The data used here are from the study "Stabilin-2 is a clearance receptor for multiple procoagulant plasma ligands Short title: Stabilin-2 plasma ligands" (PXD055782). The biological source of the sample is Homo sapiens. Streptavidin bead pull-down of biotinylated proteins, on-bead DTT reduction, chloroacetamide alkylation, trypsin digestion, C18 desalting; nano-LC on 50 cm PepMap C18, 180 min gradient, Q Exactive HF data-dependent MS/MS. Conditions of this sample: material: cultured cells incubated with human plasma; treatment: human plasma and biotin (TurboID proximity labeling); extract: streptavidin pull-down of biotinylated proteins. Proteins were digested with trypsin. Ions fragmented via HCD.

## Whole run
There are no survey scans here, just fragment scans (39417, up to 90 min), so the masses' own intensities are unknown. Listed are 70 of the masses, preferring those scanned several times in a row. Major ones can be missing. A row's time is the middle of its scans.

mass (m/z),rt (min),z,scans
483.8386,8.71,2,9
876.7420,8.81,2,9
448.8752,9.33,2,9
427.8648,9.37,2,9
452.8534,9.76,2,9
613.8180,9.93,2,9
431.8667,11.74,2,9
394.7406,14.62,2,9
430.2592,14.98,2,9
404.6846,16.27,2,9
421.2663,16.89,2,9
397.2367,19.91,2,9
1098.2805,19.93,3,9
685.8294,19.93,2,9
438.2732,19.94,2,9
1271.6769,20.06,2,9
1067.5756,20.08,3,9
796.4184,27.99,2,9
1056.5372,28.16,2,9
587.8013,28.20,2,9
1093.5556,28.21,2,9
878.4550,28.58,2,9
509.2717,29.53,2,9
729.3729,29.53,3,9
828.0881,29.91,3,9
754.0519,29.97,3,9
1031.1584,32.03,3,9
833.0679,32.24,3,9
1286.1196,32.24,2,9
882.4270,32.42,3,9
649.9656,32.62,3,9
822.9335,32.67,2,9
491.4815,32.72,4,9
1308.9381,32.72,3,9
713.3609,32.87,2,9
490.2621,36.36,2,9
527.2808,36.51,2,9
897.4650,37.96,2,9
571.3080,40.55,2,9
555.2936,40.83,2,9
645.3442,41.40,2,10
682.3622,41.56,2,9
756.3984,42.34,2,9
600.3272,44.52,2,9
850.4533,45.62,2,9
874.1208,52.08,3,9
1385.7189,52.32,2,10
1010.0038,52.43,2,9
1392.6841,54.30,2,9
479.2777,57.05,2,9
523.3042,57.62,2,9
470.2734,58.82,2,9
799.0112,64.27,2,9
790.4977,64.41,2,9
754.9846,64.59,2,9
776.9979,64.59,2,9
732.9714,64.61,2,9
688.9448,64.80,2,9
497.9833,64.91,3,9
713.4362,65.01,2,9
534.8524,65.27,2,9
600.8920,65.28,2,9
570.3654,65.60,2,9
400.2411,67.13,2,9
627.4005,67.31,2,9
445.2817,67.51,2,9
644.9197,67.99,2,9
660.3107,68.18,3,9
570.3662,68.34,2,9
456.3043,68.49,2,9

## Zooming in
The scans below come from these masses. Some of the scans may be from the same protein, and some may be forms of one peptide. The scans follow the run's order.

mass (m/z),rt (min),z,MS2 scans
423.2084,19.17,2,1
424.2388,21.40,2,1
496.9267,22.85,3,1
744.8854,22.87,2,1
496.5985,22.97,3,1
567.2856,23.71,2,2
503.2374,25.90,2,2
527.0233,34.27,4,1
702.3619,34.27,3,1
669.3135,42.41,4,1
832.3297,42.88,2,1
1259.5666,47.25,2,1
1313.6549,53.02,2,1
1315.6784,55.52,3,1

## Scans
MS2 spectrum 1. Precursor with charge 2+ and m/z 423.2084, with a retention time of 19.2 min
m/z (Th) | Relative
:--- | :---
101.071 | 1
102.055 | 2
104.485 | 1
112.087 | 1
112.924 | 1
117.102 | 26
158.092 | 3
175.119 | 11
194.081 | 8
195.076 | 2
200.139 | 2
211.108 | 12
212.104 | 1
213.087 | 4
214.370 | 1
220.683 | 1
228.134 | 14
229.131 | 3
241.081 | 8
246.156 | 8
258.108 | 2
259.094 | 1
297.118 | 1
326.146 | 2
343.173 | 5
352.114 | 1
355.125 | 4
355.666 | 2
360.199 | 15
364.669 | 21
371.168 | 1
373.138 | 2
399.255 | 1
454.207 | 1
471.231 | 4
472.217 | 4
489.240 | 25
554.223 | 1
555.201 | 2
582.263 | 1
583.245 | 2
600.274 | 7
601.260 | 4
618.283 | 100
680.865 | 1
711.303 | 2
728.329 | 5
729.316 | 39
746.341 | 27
Annotation:
- 618.28: y5
- 729.32: y6-NH3
- 746.34: y6
- 489.24: y4
- 364.67: y6-H2O^2
- 360.20: y3
- 228.13: b2
- 211.11: b2-NH3
- 175.12: y1
- 241.08: internal EE-H2O
- 246.16: y2
- 728.33: y6-H2O
- 343.17: y3-NH3
- 472.22: y4-NH3
- 601.26: y5-NH3
- 355.13: internal EEN-H2O
- 471.23: y4-H2O
- 158.09: y1-NH3
- 229.13: y2-NH3
- 200.14: a2
- 102.06: imm(E)
- 373.14: internal EEN
- 258.11: internal QE
- 112.09: imm(R-NH3)
- 101.07: imm(Q)
- 259.09: internal EE
Top hit: VQEENAR (99%)
Source protein: Transport and Golgi organization protein 1 homolog (MIA3, Q5JRA6)

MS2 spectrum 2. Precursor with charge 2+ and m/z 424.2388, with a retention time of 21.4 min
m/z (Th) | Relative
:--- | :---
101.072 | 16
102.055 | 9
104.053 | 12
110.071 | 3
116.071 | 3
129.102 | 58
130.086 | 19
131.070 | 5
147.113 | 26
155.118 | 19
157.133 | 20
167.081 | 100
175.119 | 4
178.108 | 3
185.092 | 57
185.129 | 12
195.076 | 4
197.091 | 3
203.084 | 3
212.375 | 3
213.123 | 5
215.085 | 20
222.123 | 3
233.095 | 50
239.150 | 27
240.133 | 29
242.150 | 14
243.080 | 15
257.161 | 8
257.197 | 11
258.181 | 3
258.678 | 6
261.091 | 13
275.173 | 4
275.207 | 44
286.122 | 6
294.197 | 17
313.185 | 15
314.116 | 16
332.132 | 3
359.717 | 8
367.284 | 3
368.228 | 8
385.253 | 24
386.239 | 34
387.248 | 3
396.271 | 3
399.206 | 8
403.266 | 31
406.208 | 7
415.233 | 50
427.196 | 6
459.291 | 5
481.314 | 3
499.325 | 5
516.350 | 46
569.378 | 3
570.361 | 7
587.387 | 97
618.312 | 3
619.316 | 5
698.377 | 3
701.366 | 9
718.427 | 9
Annotation:
- 587.39: y5
- 129.10: y1-H2O
- 415.23: parent-H2O^2
- 233.10: a2
- 516.35: y4
- 275.21: y2
- 386.24: y3-NH3
- 403.27: y3
- 147.11: y1
- 385.25: y3-H2O
- 157.13: internal AL-CO
- 130.09: y1-NH3
- 294.20: y5^2
- 314.12: b3-H2O
- 101.07: imm(Q)
- 243.08: b2-H2O
- 313.19: internal ALQ
- 242.15: internal LQ
- 261.09: b2
- 185.13: internal AL
- 104.05: imm(M)
- 257.20: y2-H2O
- 102.06: a1
- 718.43: y6
- 701.37: b6
- 257.16: internal QK
- 359.72: y6^2
- 570.36: y5-NH3
- 258.68: y4^2
- 427.20: b4-H2O
- 499.33: y4-NH3
- 258.18: y2-NH3
- 203.08: internal MA
Top hit: EMALQKK (99%)
Source protein: Transport and Golgi organization protein 1 homolog (MIA3, Q5JRA6)

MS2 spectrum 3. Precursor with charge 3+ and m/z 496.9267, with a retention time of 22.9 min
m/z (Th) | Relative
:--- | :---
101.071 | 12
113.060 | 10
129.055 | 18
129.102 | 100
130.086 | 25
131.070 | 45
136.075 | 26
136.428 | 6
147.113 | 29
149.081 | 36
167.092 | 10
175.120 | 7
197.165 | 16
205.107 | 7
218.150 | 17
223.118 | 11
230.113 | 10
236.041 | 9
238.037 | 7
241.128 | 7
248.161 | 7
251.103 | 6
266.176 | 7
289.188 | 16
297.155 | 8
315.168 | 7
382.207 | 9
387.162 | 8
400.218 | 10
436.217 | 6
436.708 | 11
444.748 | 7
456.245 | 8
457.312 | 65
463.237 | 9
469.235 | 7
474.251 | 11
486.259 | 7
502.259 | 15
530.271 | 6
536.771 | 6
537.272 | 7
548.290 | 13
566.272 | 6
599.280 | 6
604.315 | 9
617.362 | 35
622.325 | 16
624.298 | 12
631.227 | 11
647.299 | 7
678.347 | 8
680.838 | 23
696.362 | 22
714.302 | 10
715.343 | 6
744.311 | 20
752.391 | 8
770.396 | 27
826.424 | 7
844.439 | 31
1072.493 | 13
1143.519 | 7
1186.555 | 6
Annotation:
- 129.10: y1-H2O
- 617.36: y6
- 147.11: y1
- 130.09: y1-NH3
- 680.84: y12^2
- 218.15: y2
- 289.19: y3
- 502.26: y9^2
- 624.30: y11^2
- 101.07: imm(Q)
- 436.71: b7^2
- 400.22: y4-NH3
- 387.16: internal DDR
- 444.75: y8^2
- 537.27: b9^2 isotope
- 486.26: b4
- 469.24: b4-NH3
- 536.77: b9^2
Top hit: KLEDDRN(deam)SLQAAK (95%)
Source protein: Transport and Golgi organization protein 1 homolog (MIA3, Q5JRA6)

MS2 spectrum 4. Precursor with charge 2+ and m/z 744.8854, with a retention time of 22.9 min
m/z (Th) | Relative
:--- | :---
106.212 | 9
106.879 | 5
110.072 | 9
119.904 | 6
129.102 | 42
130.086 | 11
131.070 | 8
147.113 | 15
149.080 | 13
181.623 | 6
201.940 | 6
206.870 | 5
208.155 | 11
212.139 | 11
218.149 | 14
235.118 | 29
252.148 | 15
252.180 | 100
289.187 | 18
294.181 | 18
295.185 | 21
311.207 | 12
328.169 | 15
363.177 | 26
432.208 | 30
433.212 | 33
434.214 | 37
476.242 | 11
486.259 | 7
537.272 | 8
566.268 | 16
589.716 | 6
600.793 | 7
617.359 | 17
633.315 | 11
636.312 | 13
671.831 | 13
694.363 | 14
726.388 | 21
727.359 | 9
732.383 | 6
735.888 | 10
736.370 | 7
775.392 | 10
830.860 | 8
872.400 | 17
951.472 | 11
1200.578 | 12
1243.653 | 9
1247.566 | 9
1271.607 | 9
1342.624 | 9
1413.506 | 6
The same neutral mass as scan 3, at another charge and at about the same time. Recurring here: scan 3's b4, y1, y2, y3 and y6.
Annotation:
- 129.10: y1-H2O
- 289.19: y3
- 617.36: y6
- 872.40: b7
- 147.11: y1
- 218.15: y2
- 671.83: b12^2
- 636.31: b11^2
- 1200.58: b10
- 130.09: y1-NH3
- 735.89: parent-H2O^2
- 1247.57: y11
- 1271.61: b11
- 736.37: parent-NH3^2
- 600.79: b10^2
- 486.26: b4
- 732.38: y7
Top hit: KLEDDRN(deam)SLQAAK (90%)
Source protein: Transport and Golgi organization protein 1 homolog (MIA3, Q5JRA6)

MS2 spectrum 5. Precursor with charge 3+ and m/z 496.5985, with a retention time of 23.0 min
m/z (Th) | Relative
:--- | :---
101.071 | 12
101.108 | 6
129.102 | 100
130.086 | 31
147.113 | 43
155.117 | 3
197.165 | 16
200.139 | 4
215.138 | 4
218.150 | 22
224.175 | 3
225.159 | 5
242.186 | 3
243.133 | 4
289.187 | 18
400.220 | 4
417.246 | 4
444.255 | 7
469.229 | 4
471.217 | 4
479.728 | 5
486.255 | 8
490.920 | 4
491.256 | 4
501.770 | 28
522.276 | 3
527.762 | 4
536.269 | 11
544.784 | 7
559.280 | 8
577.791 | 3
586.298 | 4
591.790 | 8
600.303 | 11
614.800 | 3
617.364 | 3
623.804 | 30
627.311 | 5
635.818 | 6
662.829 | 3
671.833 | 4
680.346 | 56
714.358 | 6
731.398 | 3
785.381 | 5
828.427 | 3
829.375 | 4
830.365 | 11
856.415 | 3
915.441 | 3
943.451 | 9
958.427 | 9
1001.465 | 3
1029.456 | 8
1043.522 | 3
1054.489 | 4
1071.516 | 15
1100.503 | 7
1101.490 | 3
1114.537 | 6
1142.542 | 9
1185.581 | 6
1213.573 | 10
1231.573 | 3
Relative to scan 4, the neutral mass is about 0.98 Da lighter. The peaks in common include that scan's b4, y1, y2, y3 and y6. Moved by the same mass, divided by the ion's charge: that scan's b10^2 to 600.30, b11^2 to 635.82, y7 to 731.40.
Annotation:
- 129.10: y1-H2O
- 680.35: y12^2
- 147.11: y1
- 130.09: y1-NH3
- 623.80: y11^2
- 501.77: y9^2
- 218.15: y2
- 289.19: y3
- 101.07: imm(Q)
- 536.27: b9^2
- 600.30: b10^2
- 486.26: b4
- 591.79: b10-NH3^2
- 559.28: y10^2
- 444.26: y8^2
- 101.11: a1
- 635.82: b11^2
- 479.73: b8^2
- 627.31: b11-NH3^2
- 225.16: b2-NH3
- 417.25: y4
- 471.22: b8-NH3^2
- 400.22: y4-NH3
- 671.83: y12-NH3^2
- 200.14: y2-H2O
- 243.13: internal LE
- 527.76: b9-NH3^2
- 215.14: internal LE-CO
- 491.26: parent-NH3^3 isotope
- 490.92: parent-NH3^3
- 469.23: b4-NH3
- 614.80: y11-H2O^2
- 242.19: b2
- 731.40: y7
- 662.83: b12-NH3^2
- 224.18: b2-H2O
- 617.36: y6
Top hit: KLEDDRNSLQAAK (99%)
Source protein: Transport and Golgi organization protein 1 homolog (MIA3, Q5JRA6)

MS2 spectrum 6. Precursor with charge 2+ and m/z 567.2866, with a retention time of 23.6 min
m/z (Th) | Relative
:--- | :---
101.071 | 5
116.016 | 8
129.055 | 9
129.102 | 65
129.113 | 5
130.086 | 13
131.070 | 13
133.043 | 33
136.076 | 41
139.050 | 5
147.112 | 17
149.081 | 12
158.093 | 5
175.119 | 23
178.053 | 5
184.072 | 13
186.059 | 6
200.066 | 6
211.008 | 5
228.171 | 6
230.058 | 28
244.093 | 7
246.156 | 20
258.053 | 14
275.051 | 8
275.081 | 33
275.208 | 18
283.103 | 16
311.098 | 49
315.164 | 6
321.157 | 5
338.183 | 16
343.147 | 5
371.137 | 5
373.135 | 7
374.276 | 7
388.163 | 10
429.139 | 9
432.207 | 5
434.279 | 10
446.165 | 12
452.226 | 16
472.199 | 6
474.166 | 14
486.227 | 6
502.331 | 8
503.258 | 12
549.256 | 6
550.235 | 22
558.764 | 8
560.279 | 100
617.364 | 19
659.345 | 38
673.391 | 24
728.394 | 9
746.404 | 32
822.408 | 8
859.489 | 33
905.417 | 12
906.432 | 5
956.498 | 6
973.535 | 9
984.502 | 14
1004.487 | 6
Annotation:
- 129.10: y1-H2O
- 133.04: a1
- 275.08: b2
- 859.49: y7
- 746.40: y6
- 617.36: y5
- 275.21: y2
- 147.11: y1
- 258.05: b2-NH3
- 130.09: y1-NH3
- 388.16: b3
- 973.54: y8
- 728.39: y6-H2O
- 502.33: y4
- 558.76: parent-NH3^2
- 373.14: internal EDQ
- 374.28: y3
- 956.50: y8-NH3
- 101.07: imm(Q)
- 371.14: b3-NH3
Top hit: C(cam)NLEDQVKK (99%)
Source protein: Transport and Golgi organization protein 1 homolog (MIA3, Q5JRA6)

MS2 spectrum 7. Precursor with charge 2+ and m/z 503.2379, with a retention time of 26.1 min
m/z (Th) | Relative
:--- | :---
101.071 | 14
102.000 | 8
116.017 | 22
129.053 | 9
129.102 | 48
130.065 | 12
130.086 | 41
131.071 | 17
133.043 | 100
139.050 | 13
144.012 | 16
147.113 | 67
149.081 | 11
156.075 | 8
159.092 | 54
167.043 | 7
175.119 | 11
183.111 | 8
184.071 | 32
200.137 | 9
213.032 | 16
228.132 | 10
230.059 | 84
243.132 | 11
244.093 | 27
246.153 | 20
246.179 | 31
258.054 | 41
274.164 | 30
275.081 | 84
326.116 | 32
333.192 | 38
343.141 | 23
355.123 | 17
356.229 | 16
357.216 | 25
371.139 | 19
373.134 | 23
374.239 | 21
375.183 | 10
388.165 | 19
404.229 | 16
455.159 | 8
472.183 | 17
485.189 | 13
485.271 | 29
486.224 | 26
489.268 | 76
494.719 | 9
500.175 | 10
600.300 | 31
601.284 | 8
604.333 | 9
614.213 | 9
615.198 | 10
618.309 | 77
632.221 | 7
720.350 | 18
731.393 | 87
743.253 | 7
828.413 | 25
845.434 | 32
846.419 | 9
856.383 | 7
Relative to scan 6, this peptide measures about 128.10 Da lighter. Shared peaks include that scan's b2, b3 and y1. Moved by the same mass: scan 6's y3 to 246.18 (y2 here), y4 to 374.24 (y3 here), y5 to 489.27 (y4 here), y6 to 618.31 (y5 here), y7 to 731.39 (y6 here).
Annotation:
- 133.04: a1
- 731.39: y6
- 275.08: b2
- 618.31: y5
- 489.27: y4
- 147.11: y1
- 129.10: y1-H2O
- 130.09: y1-NH3
- 258.05: b2-NH3
- 845.43: y7
- 246.18: y2
- 600.30: y5-H2O
- 244.09: internal DQ
- 357.22: y3-NH3
- 828.41: y7-NH3
- 373.13: internal EDQ
- 374.24: y3
- 371.14: b3-NH3
- 388.17: b3
- 355.12: internal EDQ-H2O
- 356.23: y3-H2O
- 101.07: imm(Q)
- 243.13: internal LE
- 500.18: b4-NH3
- 494.72: parent-NH3^2
- 601.28: y5-NH3
Top hit: C(cam)NLEDQVK (99%)
Source protein: Transport and Golgi organization protein 1 homolog (MIA3, Q5JRA6)

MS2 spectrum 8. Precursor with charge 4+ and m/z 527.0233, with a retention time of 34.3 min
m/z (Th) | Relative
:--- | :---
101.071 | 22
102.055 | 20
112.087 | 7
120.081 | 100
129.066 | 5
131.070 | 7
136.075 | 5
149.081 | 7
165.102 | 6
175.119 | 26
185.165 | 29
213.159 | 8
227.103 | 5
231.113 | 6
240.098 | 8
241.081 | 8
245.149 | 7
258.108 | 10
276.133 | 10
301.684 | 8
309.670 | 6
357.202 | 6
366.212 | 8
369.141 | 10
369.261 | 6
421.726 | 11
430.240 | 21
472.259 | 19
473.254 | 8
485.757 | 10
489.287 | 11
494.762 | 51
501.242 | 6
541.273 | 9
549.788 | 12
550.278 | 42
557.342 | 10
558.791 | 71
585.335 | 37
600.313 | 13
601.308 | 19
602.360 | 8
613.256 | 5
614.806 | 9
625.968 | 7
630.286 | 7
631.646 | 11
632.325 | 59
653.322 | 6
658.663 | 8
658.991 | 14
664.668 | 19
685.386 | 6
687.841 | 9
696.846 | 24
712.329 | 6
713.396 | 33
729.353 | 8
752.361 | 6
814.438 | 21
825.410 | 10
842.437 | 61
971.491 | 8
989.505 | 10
Annotation:
- 120.08: imm(F)
- 558.79: y9^2
- 842.44: b7
- 632.33: y10^2
- 494.76: y8^2
- 550.28: b9-H2O^2
- 585.34: b5
- 713.40: b6
- 185.17: a2
- 175.12: y1
- 696.85: y11^2
- 101.07: imm(Q)
- 430.24: y7^2
- 814.44: a7
- 102.06: imm(E)
- 664.67: y16^3
- 601.31: y5-NH3
- 472.26: y4-NH3
- 600.31: y5-H2O
- 549.79: y9-H2O^2
- 421.73: b7^2
- 489.29: y4
- 631.65: y15^3
- 557.34: a5
- 258.11: internal EQ
- 989.51: b8
- 485.76: y8-H2O^2
- 276.13: internal FQ
- 687.84: b11^2
- 614.81: b10-H2O^2
- 240.10: internal EQ-H2O
- 213.16: b2
- 971.49: b8-H2O
- 366.21: y6^2
- 245.15: y4^2
- 112.09: imm(R-NH3)
- 357.20: b6^2
- 369.26: b3
- 752.36: y12-NH3^2
- 501.24: internal RSEQ
- 309.67: y5^2
Top hit: IVRSEQEFQEQLESARR (99%)
Source protein: Methylcrotonoyl-CoA carboxylase subunit alpha, mitochondrial (MCCC1, Q96RQ3)

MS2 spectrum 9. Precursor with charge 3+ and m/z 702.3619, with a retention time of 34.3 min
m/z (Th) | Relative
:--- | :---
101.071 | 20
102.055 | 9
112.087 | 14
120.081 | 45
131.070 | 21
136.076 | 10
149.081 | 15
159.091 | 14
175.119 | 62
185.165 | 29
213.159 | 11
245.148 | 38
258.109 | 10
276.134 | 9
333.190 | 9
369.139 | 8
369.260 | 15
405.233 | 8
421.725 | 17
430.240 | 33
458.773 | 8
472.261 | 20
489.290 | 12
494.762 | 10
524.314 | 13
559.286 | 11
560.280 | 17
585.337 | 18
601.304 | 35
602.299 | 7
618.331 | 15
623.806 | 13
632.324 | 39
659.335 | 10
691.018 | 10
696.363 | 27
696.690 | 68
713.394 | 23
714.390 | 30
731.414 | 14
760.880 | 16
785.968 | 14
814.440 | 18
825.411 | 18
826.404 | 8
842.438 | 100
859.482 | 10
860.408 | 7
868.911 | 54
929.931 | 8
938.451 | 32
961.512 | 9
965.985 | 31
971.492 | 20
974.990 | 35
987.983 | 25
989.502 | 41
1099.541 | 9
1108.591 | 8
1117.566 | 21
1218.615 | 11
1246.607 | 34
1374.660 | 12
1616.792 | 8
Same neutral mass as scan 8, at another charge and at about the same time. Shared peaks include scan 8's b7^2, b8, y1, y4, y4^2, y7^2, y8^2 and y10^2.
Annotation:
- 842.44: b7
- 696.69: parent-NH3^3
- 175.12: y1
- 868.91: y14^2
- 120.08: imm(F)
- 989.50: b8
- 632.32: y10^2
- 245.15: y4^2
- 601.30: y5-NH3
- 1246.61: b10
- 430.24: y7^2
- 938.45: y15-NH3^2
- 965.99: b16^2
- 714.39: y6-NH3
- 185.17: a2
- 696.36: parent-H2O^3
- 987.98: y16-NH3^2
- 713.39: b6
- 1117.57: b9
- 971.49: b8-H2O
- 101.07: imm(Q)
- 472.26: y4-NH3
- 585.34: b5
- 814.44: a7
- 421.73: b7^2
- 760.88: y12^2
- 618.33: y5
- 369.26: b3
- 112.09: imm(R-NH3)
- 731.41: y6
- 623.81: b10^2
- 1374.66: b11
- 489.29: y4
- 1218.62: a10
- 559.29: b9^2
- 213.16: b2
- 258.11: internal EQ
- 494.76: y8^2
- 859.48: y7
- 276.13: internal FQ
- 961.51: a8
- 102.06: imm(E)
- 1099.54: b9-H2O
- 1616.79: b13
- 860.41: y14-NH3^2
Top hit: IVRSEQEFQEQLESARR (99%)
Source protein: Methylcrotonoyl-CoA carboxylase subunit alpha, mitochondrial (MCCC1, Q96RQ3)

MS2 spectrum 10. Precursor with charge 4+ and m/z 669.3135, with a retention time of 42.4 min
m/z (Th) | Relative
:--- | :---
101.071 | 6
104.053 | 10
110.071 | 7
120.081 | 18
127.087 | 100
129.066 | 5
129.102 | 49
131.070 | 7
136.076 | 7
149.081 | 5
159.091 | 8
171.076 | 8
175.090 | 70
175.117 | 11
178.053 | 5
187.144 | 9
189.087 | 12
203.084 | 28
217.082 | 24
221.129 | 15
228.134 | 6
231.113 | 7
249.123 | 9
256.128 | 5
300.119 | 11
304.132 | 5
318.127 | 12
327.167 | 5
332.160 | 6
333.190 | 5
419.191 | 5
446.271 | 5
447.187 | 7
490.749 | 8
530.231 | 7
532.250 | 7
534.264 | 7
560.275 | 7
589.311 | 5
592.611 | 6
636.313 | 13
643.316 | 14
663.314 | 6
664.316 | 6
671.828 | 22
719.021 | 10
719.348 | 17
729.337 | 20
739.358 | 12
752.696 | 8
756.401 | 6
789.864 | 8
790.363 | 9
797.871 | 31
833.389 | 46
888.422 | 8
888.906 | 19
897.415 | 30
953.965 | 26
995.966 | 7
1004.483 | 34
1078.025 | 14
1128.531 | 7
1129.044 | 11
Annotation:
- 175.09: a2
- 833.39: y15^2
- 1004.48: y18^2
- 797.87: y14^2
- 897.42: y16^2
- 203.08: b2
- 953.97: y17^2
- 217.08: internal TD
- 671.83: y12^2
- 729.34: y13^2
- 888.91: y16-NH3^2
- 120.08: imm(F)
- 719.35: y7-NH3
- 221.13: internal TF-CO
- 1078.03: y19^2
- 636.31: y17^3
- 318.13: internal TDT
- 189.09: internal TD-CO
- 300.12: internal TDT-H2O
- 175.12: y1
- 104.05: imm(M)
- 719.02: y19^3
- 249.12: internal TF
- 490.75: y9^2
- 888.42: y16-H2O^2
- 752.70: y20^3
- 534.26: y10^2
- 110.07: imm(H)
- 532.25: y14^3
- 995.97: y18-NH3^2
- 1128.53: y20^2
- 231.11: internal TF-H2O
- 101.07: imm(Q)
- 663.31: y12-NH3^2
- 332.16: internal FSP
- 304.13: b3
- 419.19: internal SPFS
Top hit: AMTDTFTLQAHDQFSPFSSSSGRR (99%)
Source protein: Methylcrotonoyl-CoA carboxylase subunit alpha, mitochondrial (MCCC1, Q96RQ3)

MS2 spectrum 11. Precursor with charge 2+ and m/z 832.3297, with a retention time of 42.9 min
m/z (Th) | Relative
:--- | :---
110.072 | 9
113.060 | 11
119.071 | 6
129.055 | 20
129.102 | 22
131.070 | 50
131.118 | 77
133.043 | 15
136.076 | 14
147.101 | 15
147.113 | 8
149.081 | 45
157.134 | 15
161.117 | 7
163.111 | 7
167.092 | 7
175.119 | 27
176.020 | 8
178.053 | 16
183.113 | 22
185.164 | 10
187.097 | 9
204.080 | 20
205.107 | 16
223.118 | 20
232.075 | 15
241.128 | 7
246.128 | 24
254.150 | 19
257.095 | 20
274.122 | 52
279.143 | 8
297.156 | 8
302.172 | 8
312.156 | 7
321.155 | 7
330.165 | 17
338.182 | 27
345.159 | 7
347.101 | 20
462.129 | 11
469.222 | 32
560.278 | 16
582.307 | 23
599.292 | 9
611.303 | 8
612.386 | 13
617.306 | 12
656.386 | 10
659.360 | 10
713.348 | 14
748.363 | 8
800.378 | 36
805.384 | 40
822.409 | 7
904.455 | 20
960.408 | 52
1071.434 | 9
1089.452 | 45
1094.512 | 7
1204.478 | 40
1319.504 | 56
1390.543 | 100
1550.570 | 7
Annotation:
- 1390.54: y11
- 1319.50: y10
- 960.41: y7
- 274.12: b2
- 1089.45: y8
- 1204.48: y9
- 800.38: y6
- 469.22: y3
- 175.12: y1
- 338.18: y2
- 246.13: a2
- 582.31: y4
- 204.08: internal C(cam)A-CO
- 347.10: internal C(cam)AD
- 232.08: internal C(cam)A
- 133.04: imm(C(cam))
- 713.35: y5
- 136.08: imm(Y)
- 462.13: internal C(cam)ADD
- 1071.43: y8-H2O
- 345.16: b3
- 321.16: y2-NH3
- 1550.57: y12
Top hit: LC(cam)ADDEC(cam)SMLMYR (99%)
Source protein: Transport and Golgi organization protein 1 homolog (MIA3, Q5JRA6)

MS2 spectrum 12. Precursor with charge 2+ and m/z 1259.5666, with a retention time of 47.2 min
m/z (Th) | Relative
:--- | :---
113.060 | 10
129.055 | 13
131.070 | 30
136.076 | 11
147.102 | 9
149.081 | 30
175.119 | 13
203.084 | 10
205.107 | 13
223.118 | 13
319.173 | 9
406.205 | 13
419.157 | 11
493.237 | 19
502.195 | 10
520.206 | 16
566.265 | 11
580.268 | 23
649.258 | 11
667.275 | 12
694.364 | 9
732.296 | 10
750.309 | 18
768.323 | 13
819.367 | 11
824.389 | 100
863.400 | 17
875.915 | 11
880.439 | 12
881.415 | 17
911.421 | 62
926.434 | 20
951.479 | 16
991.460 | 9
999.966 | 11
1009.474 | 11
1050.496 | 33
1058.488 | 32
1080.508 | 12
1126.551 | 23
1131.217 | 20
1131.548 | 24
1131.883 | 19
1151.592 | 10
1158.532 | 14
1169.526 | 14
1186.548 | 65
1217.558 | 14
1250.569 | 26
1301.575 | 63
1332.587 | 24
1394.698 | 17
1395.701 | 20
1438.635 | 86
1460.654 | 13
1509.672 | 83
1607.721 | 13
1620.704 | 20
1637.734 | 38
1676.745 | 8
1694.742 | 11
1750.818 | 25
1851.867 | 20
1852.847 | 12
Relative to scan 10, the neutral mass is about 156.11 Da lighter. Recurring here: that scan's b2 and y1. Moved by the same mass, divided by the ion's charge: scan 10's y16^2 to 819.37 (y15^2 here), y17^2 to 875.92 (y16^2 here), y18^2 to 926.43 (y17^2 here), y19^2 to 999.97 (y18^2 here), y20^2 to 1050.50 (y19^2 here).
Annotation:
- 824.39: y8
- 1438.64: y13
- 1509.67: y14
- 1186.55: y11
- 1301.58: y12
- 911.42: y9
- 1637.73: y15
- 1050.50: y19^2
- 1058.49: y10
- 1250.57: parent-H2O^2
- 1750.82: y16
- 1332.59: b12
- 580.27: y6
- 1620.70: y15-NH3
- 1851.87: y17
- 926.43: y17^2
- 493.24: y5
- 750.31: b7-H2O
- 881.42: b8
- 863.40: b8-H2O
- 520.21: b5
- 1169.53: y11-NH3
- 1217.56: b11
- 1158.53: y21^2
- 768.32: b7
- 1607.72: b14
- 406.21: y4
- 175.12: y1
- 1460.65: b13
- 1080.51: b10
- 667.28: b6
- 999.97: y18^2
- 1009.47: b9
- 875.92: y16^2
- 1694.74: b15
- 419.16: b4
- 649.26: b6-H2O
- 819.37: y15^2
- 203.08: b2
- 502.20: b5-H2O
- 319.17: y3
- 991.46: b9-H2O
- 1676.75: b15-H2O
Top hit: AMTDTFTLQAHDQFSPFSSSSGR (99%)
Source protein: Methylcrotonoyl-CoA carboxylase subunit alpha, mitochondrial (MCCC1, Q96RQ3)

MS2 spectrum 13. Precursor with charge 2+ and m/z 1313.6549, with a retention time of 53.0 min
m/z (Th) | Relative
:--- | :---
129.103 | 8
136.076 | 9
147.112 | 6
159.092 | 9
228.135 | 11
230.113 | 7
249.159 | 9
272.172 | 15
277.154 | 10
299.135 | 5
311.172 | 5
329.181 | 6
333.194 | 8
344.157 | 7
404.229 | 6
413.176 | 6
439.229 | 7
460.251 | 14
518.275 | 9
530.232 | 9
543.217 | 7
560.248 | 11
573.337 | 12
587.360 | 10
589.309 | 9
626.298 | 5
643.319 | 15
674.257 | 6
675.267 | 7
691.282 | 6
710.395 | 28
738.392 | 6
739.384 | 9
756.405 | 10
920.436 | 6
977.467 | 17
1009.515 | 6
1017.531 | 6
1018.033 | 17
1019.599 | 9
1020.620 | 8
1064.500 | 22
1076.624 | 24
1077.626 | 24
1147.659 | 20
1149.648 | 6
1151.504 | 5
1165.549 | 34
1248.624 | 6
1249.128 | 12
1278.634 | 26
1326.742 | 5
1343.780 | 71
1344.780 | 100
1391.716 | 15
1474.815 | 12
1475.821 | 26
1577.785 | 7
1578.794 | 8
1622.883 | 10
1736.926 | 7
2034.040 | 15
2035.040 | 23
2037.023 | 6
Annotation:
- 1344.78: y13 isotope
- 1343.78: y13
- 710.40: y6
- 1475.82: y14 isotope
- 1077.63: y10 isotope
- 1076.62: y10
- 2035.04: y19 isotope
- 1147.66: y11
- 1018.03: y19^2 isotope
- 272.17: y2
- 2034.04: y19
- 460.25: y4
- 573.34: y5
- 1474.82: y14
- 228.14: internal VAG
- 560.25: internal PSNNF
- 277.15: b2
- 136.08: imm(Y)
- 249.16: a2
- 1019.60: y9
- 439.23: internal HLST
- 413.18: internal PSNN
- 1017.53: y19^2
- 299.14: internal PSN
- 1151.50: b10
- 1326.74: y13-NH3
Top hit: IYAEDPSNNFMPVAGPLVHLSTPR as its M+1 isotope (20%) / IYAEDPSNN(deam)FMPVAGPLVHLSTPR (15%) / IYAEDPSN(deam)NFMPVAGPLVHLSTPR (5%)
Source protein: Methylcrotonoyl-CoA carboxylase subunit alpha, mitochondrial (MCCC1, Q96RQ3), if the peptide is right

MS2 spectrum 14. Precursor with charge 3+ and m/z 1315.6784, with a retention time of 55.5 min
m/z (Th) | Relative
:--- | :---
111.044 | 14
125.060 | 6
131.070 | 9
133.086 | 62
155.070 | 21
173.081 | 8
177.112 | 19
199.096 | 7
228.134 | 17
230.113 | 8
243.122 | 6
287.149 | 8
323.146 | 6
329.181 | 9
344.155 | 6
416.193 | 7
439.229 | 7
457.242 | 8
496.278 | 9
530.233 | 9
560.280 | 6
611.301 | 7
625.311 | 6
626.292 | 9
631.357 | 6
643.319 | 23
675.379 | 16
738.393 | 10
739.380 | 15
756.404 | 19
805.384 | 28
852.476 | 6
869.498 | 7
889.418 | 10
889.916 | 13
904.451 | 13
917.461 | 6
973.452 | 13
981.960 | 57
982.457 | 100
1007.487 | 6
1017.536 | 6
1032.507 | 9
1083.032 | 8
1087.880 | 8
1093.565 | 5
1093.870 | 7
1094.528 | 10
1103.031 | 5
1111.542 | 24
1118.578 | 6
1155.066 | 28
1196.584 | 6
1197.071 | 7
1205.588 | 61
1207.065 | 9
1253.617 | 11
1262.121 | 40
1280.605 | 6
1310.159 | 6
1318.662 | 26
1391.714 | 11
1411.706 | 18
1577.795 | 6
Annotation:
- 1205.59: y22^2
- 1262.12: y23^2
- 1155.07: y21^2
- 1253.62: y23-NH3^2
- 1391.71: y12
- 1032.51: y18^2
- 1197.07: y22-NH3^2
- 1196.58: y22-H2O^2
Top hit: DIDIHEVRIGWSLTTSGMLLGEEEFSYGYSLKGIK as its M+1 isotope (60%)
Source protein: Heterogeneous nuclear ribonucleoprotein U (HNRNPU, Q00839), if the peptide is right

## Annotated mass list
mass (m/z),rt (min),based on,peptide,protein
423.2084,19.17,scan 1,VQEENAR,MIA3
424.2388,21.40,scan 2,EMALQKK,MIA3
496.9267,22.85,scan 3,KLEDDRN(deam)SLQAAK,MIA3
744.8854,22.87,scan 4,KLEDDRN(deam)SLQAAK,MIA3
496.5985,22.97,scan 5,KLEDDRNSLQAAK,MIA3
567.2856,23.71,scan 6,C(cam)NLEDQVKK,MIA3
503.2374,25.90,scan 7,C(cam)NLEDQVK,MIA3
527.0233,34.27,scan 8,IVRSEQEFQEQLESARR,MCCC1
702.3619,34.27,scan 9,IVRSEQEFQEQLESARR,MCCC1
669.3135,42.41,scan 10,AMTDTFTLQAHDQFSPFSSSSGRR,MCCC1
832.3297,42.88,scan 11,LC(cam)ADDEC(cam)SMLMYR,MIA3
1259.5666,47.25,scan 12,AMTDTFTLQAHDQFSPFSSSSGR,MCCC1
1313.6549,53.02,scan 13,IYAEDPSNNFMPVAGPLVHLSTPR as its M+1 isotope (only a guess),"MCCC1, if the peptide is right"
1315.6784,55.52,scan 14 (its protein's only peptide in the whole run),DIDIHEVRIGWSLTTSGMLLGEEEFSYGYSLKGIK as its M+1 isotope (uncertain),"HNRNPU, if the peptide is right (rests on one peptide)"

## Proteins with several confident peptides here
- Scans 1, 2, 3, 4, 5, 6, 7 and 11: 6 peptides of Transport and Golgi organization protein 1 homolog (MIA3, Q5JRA6). These scans cover residues 37-49, 1349-1355, 1486-1506 and 1531-1537 of its 1907 residues.
- Scans 8, 9, 10 and 12: 3 peptides of Methylcrotonoyl-CoA carboxylase subunit alpha, mitochondrial (MCCC1, Q96RQ3). These scans cover residues 217-233 and 521-544 of its 725 residues. Scan 13 may belong here too.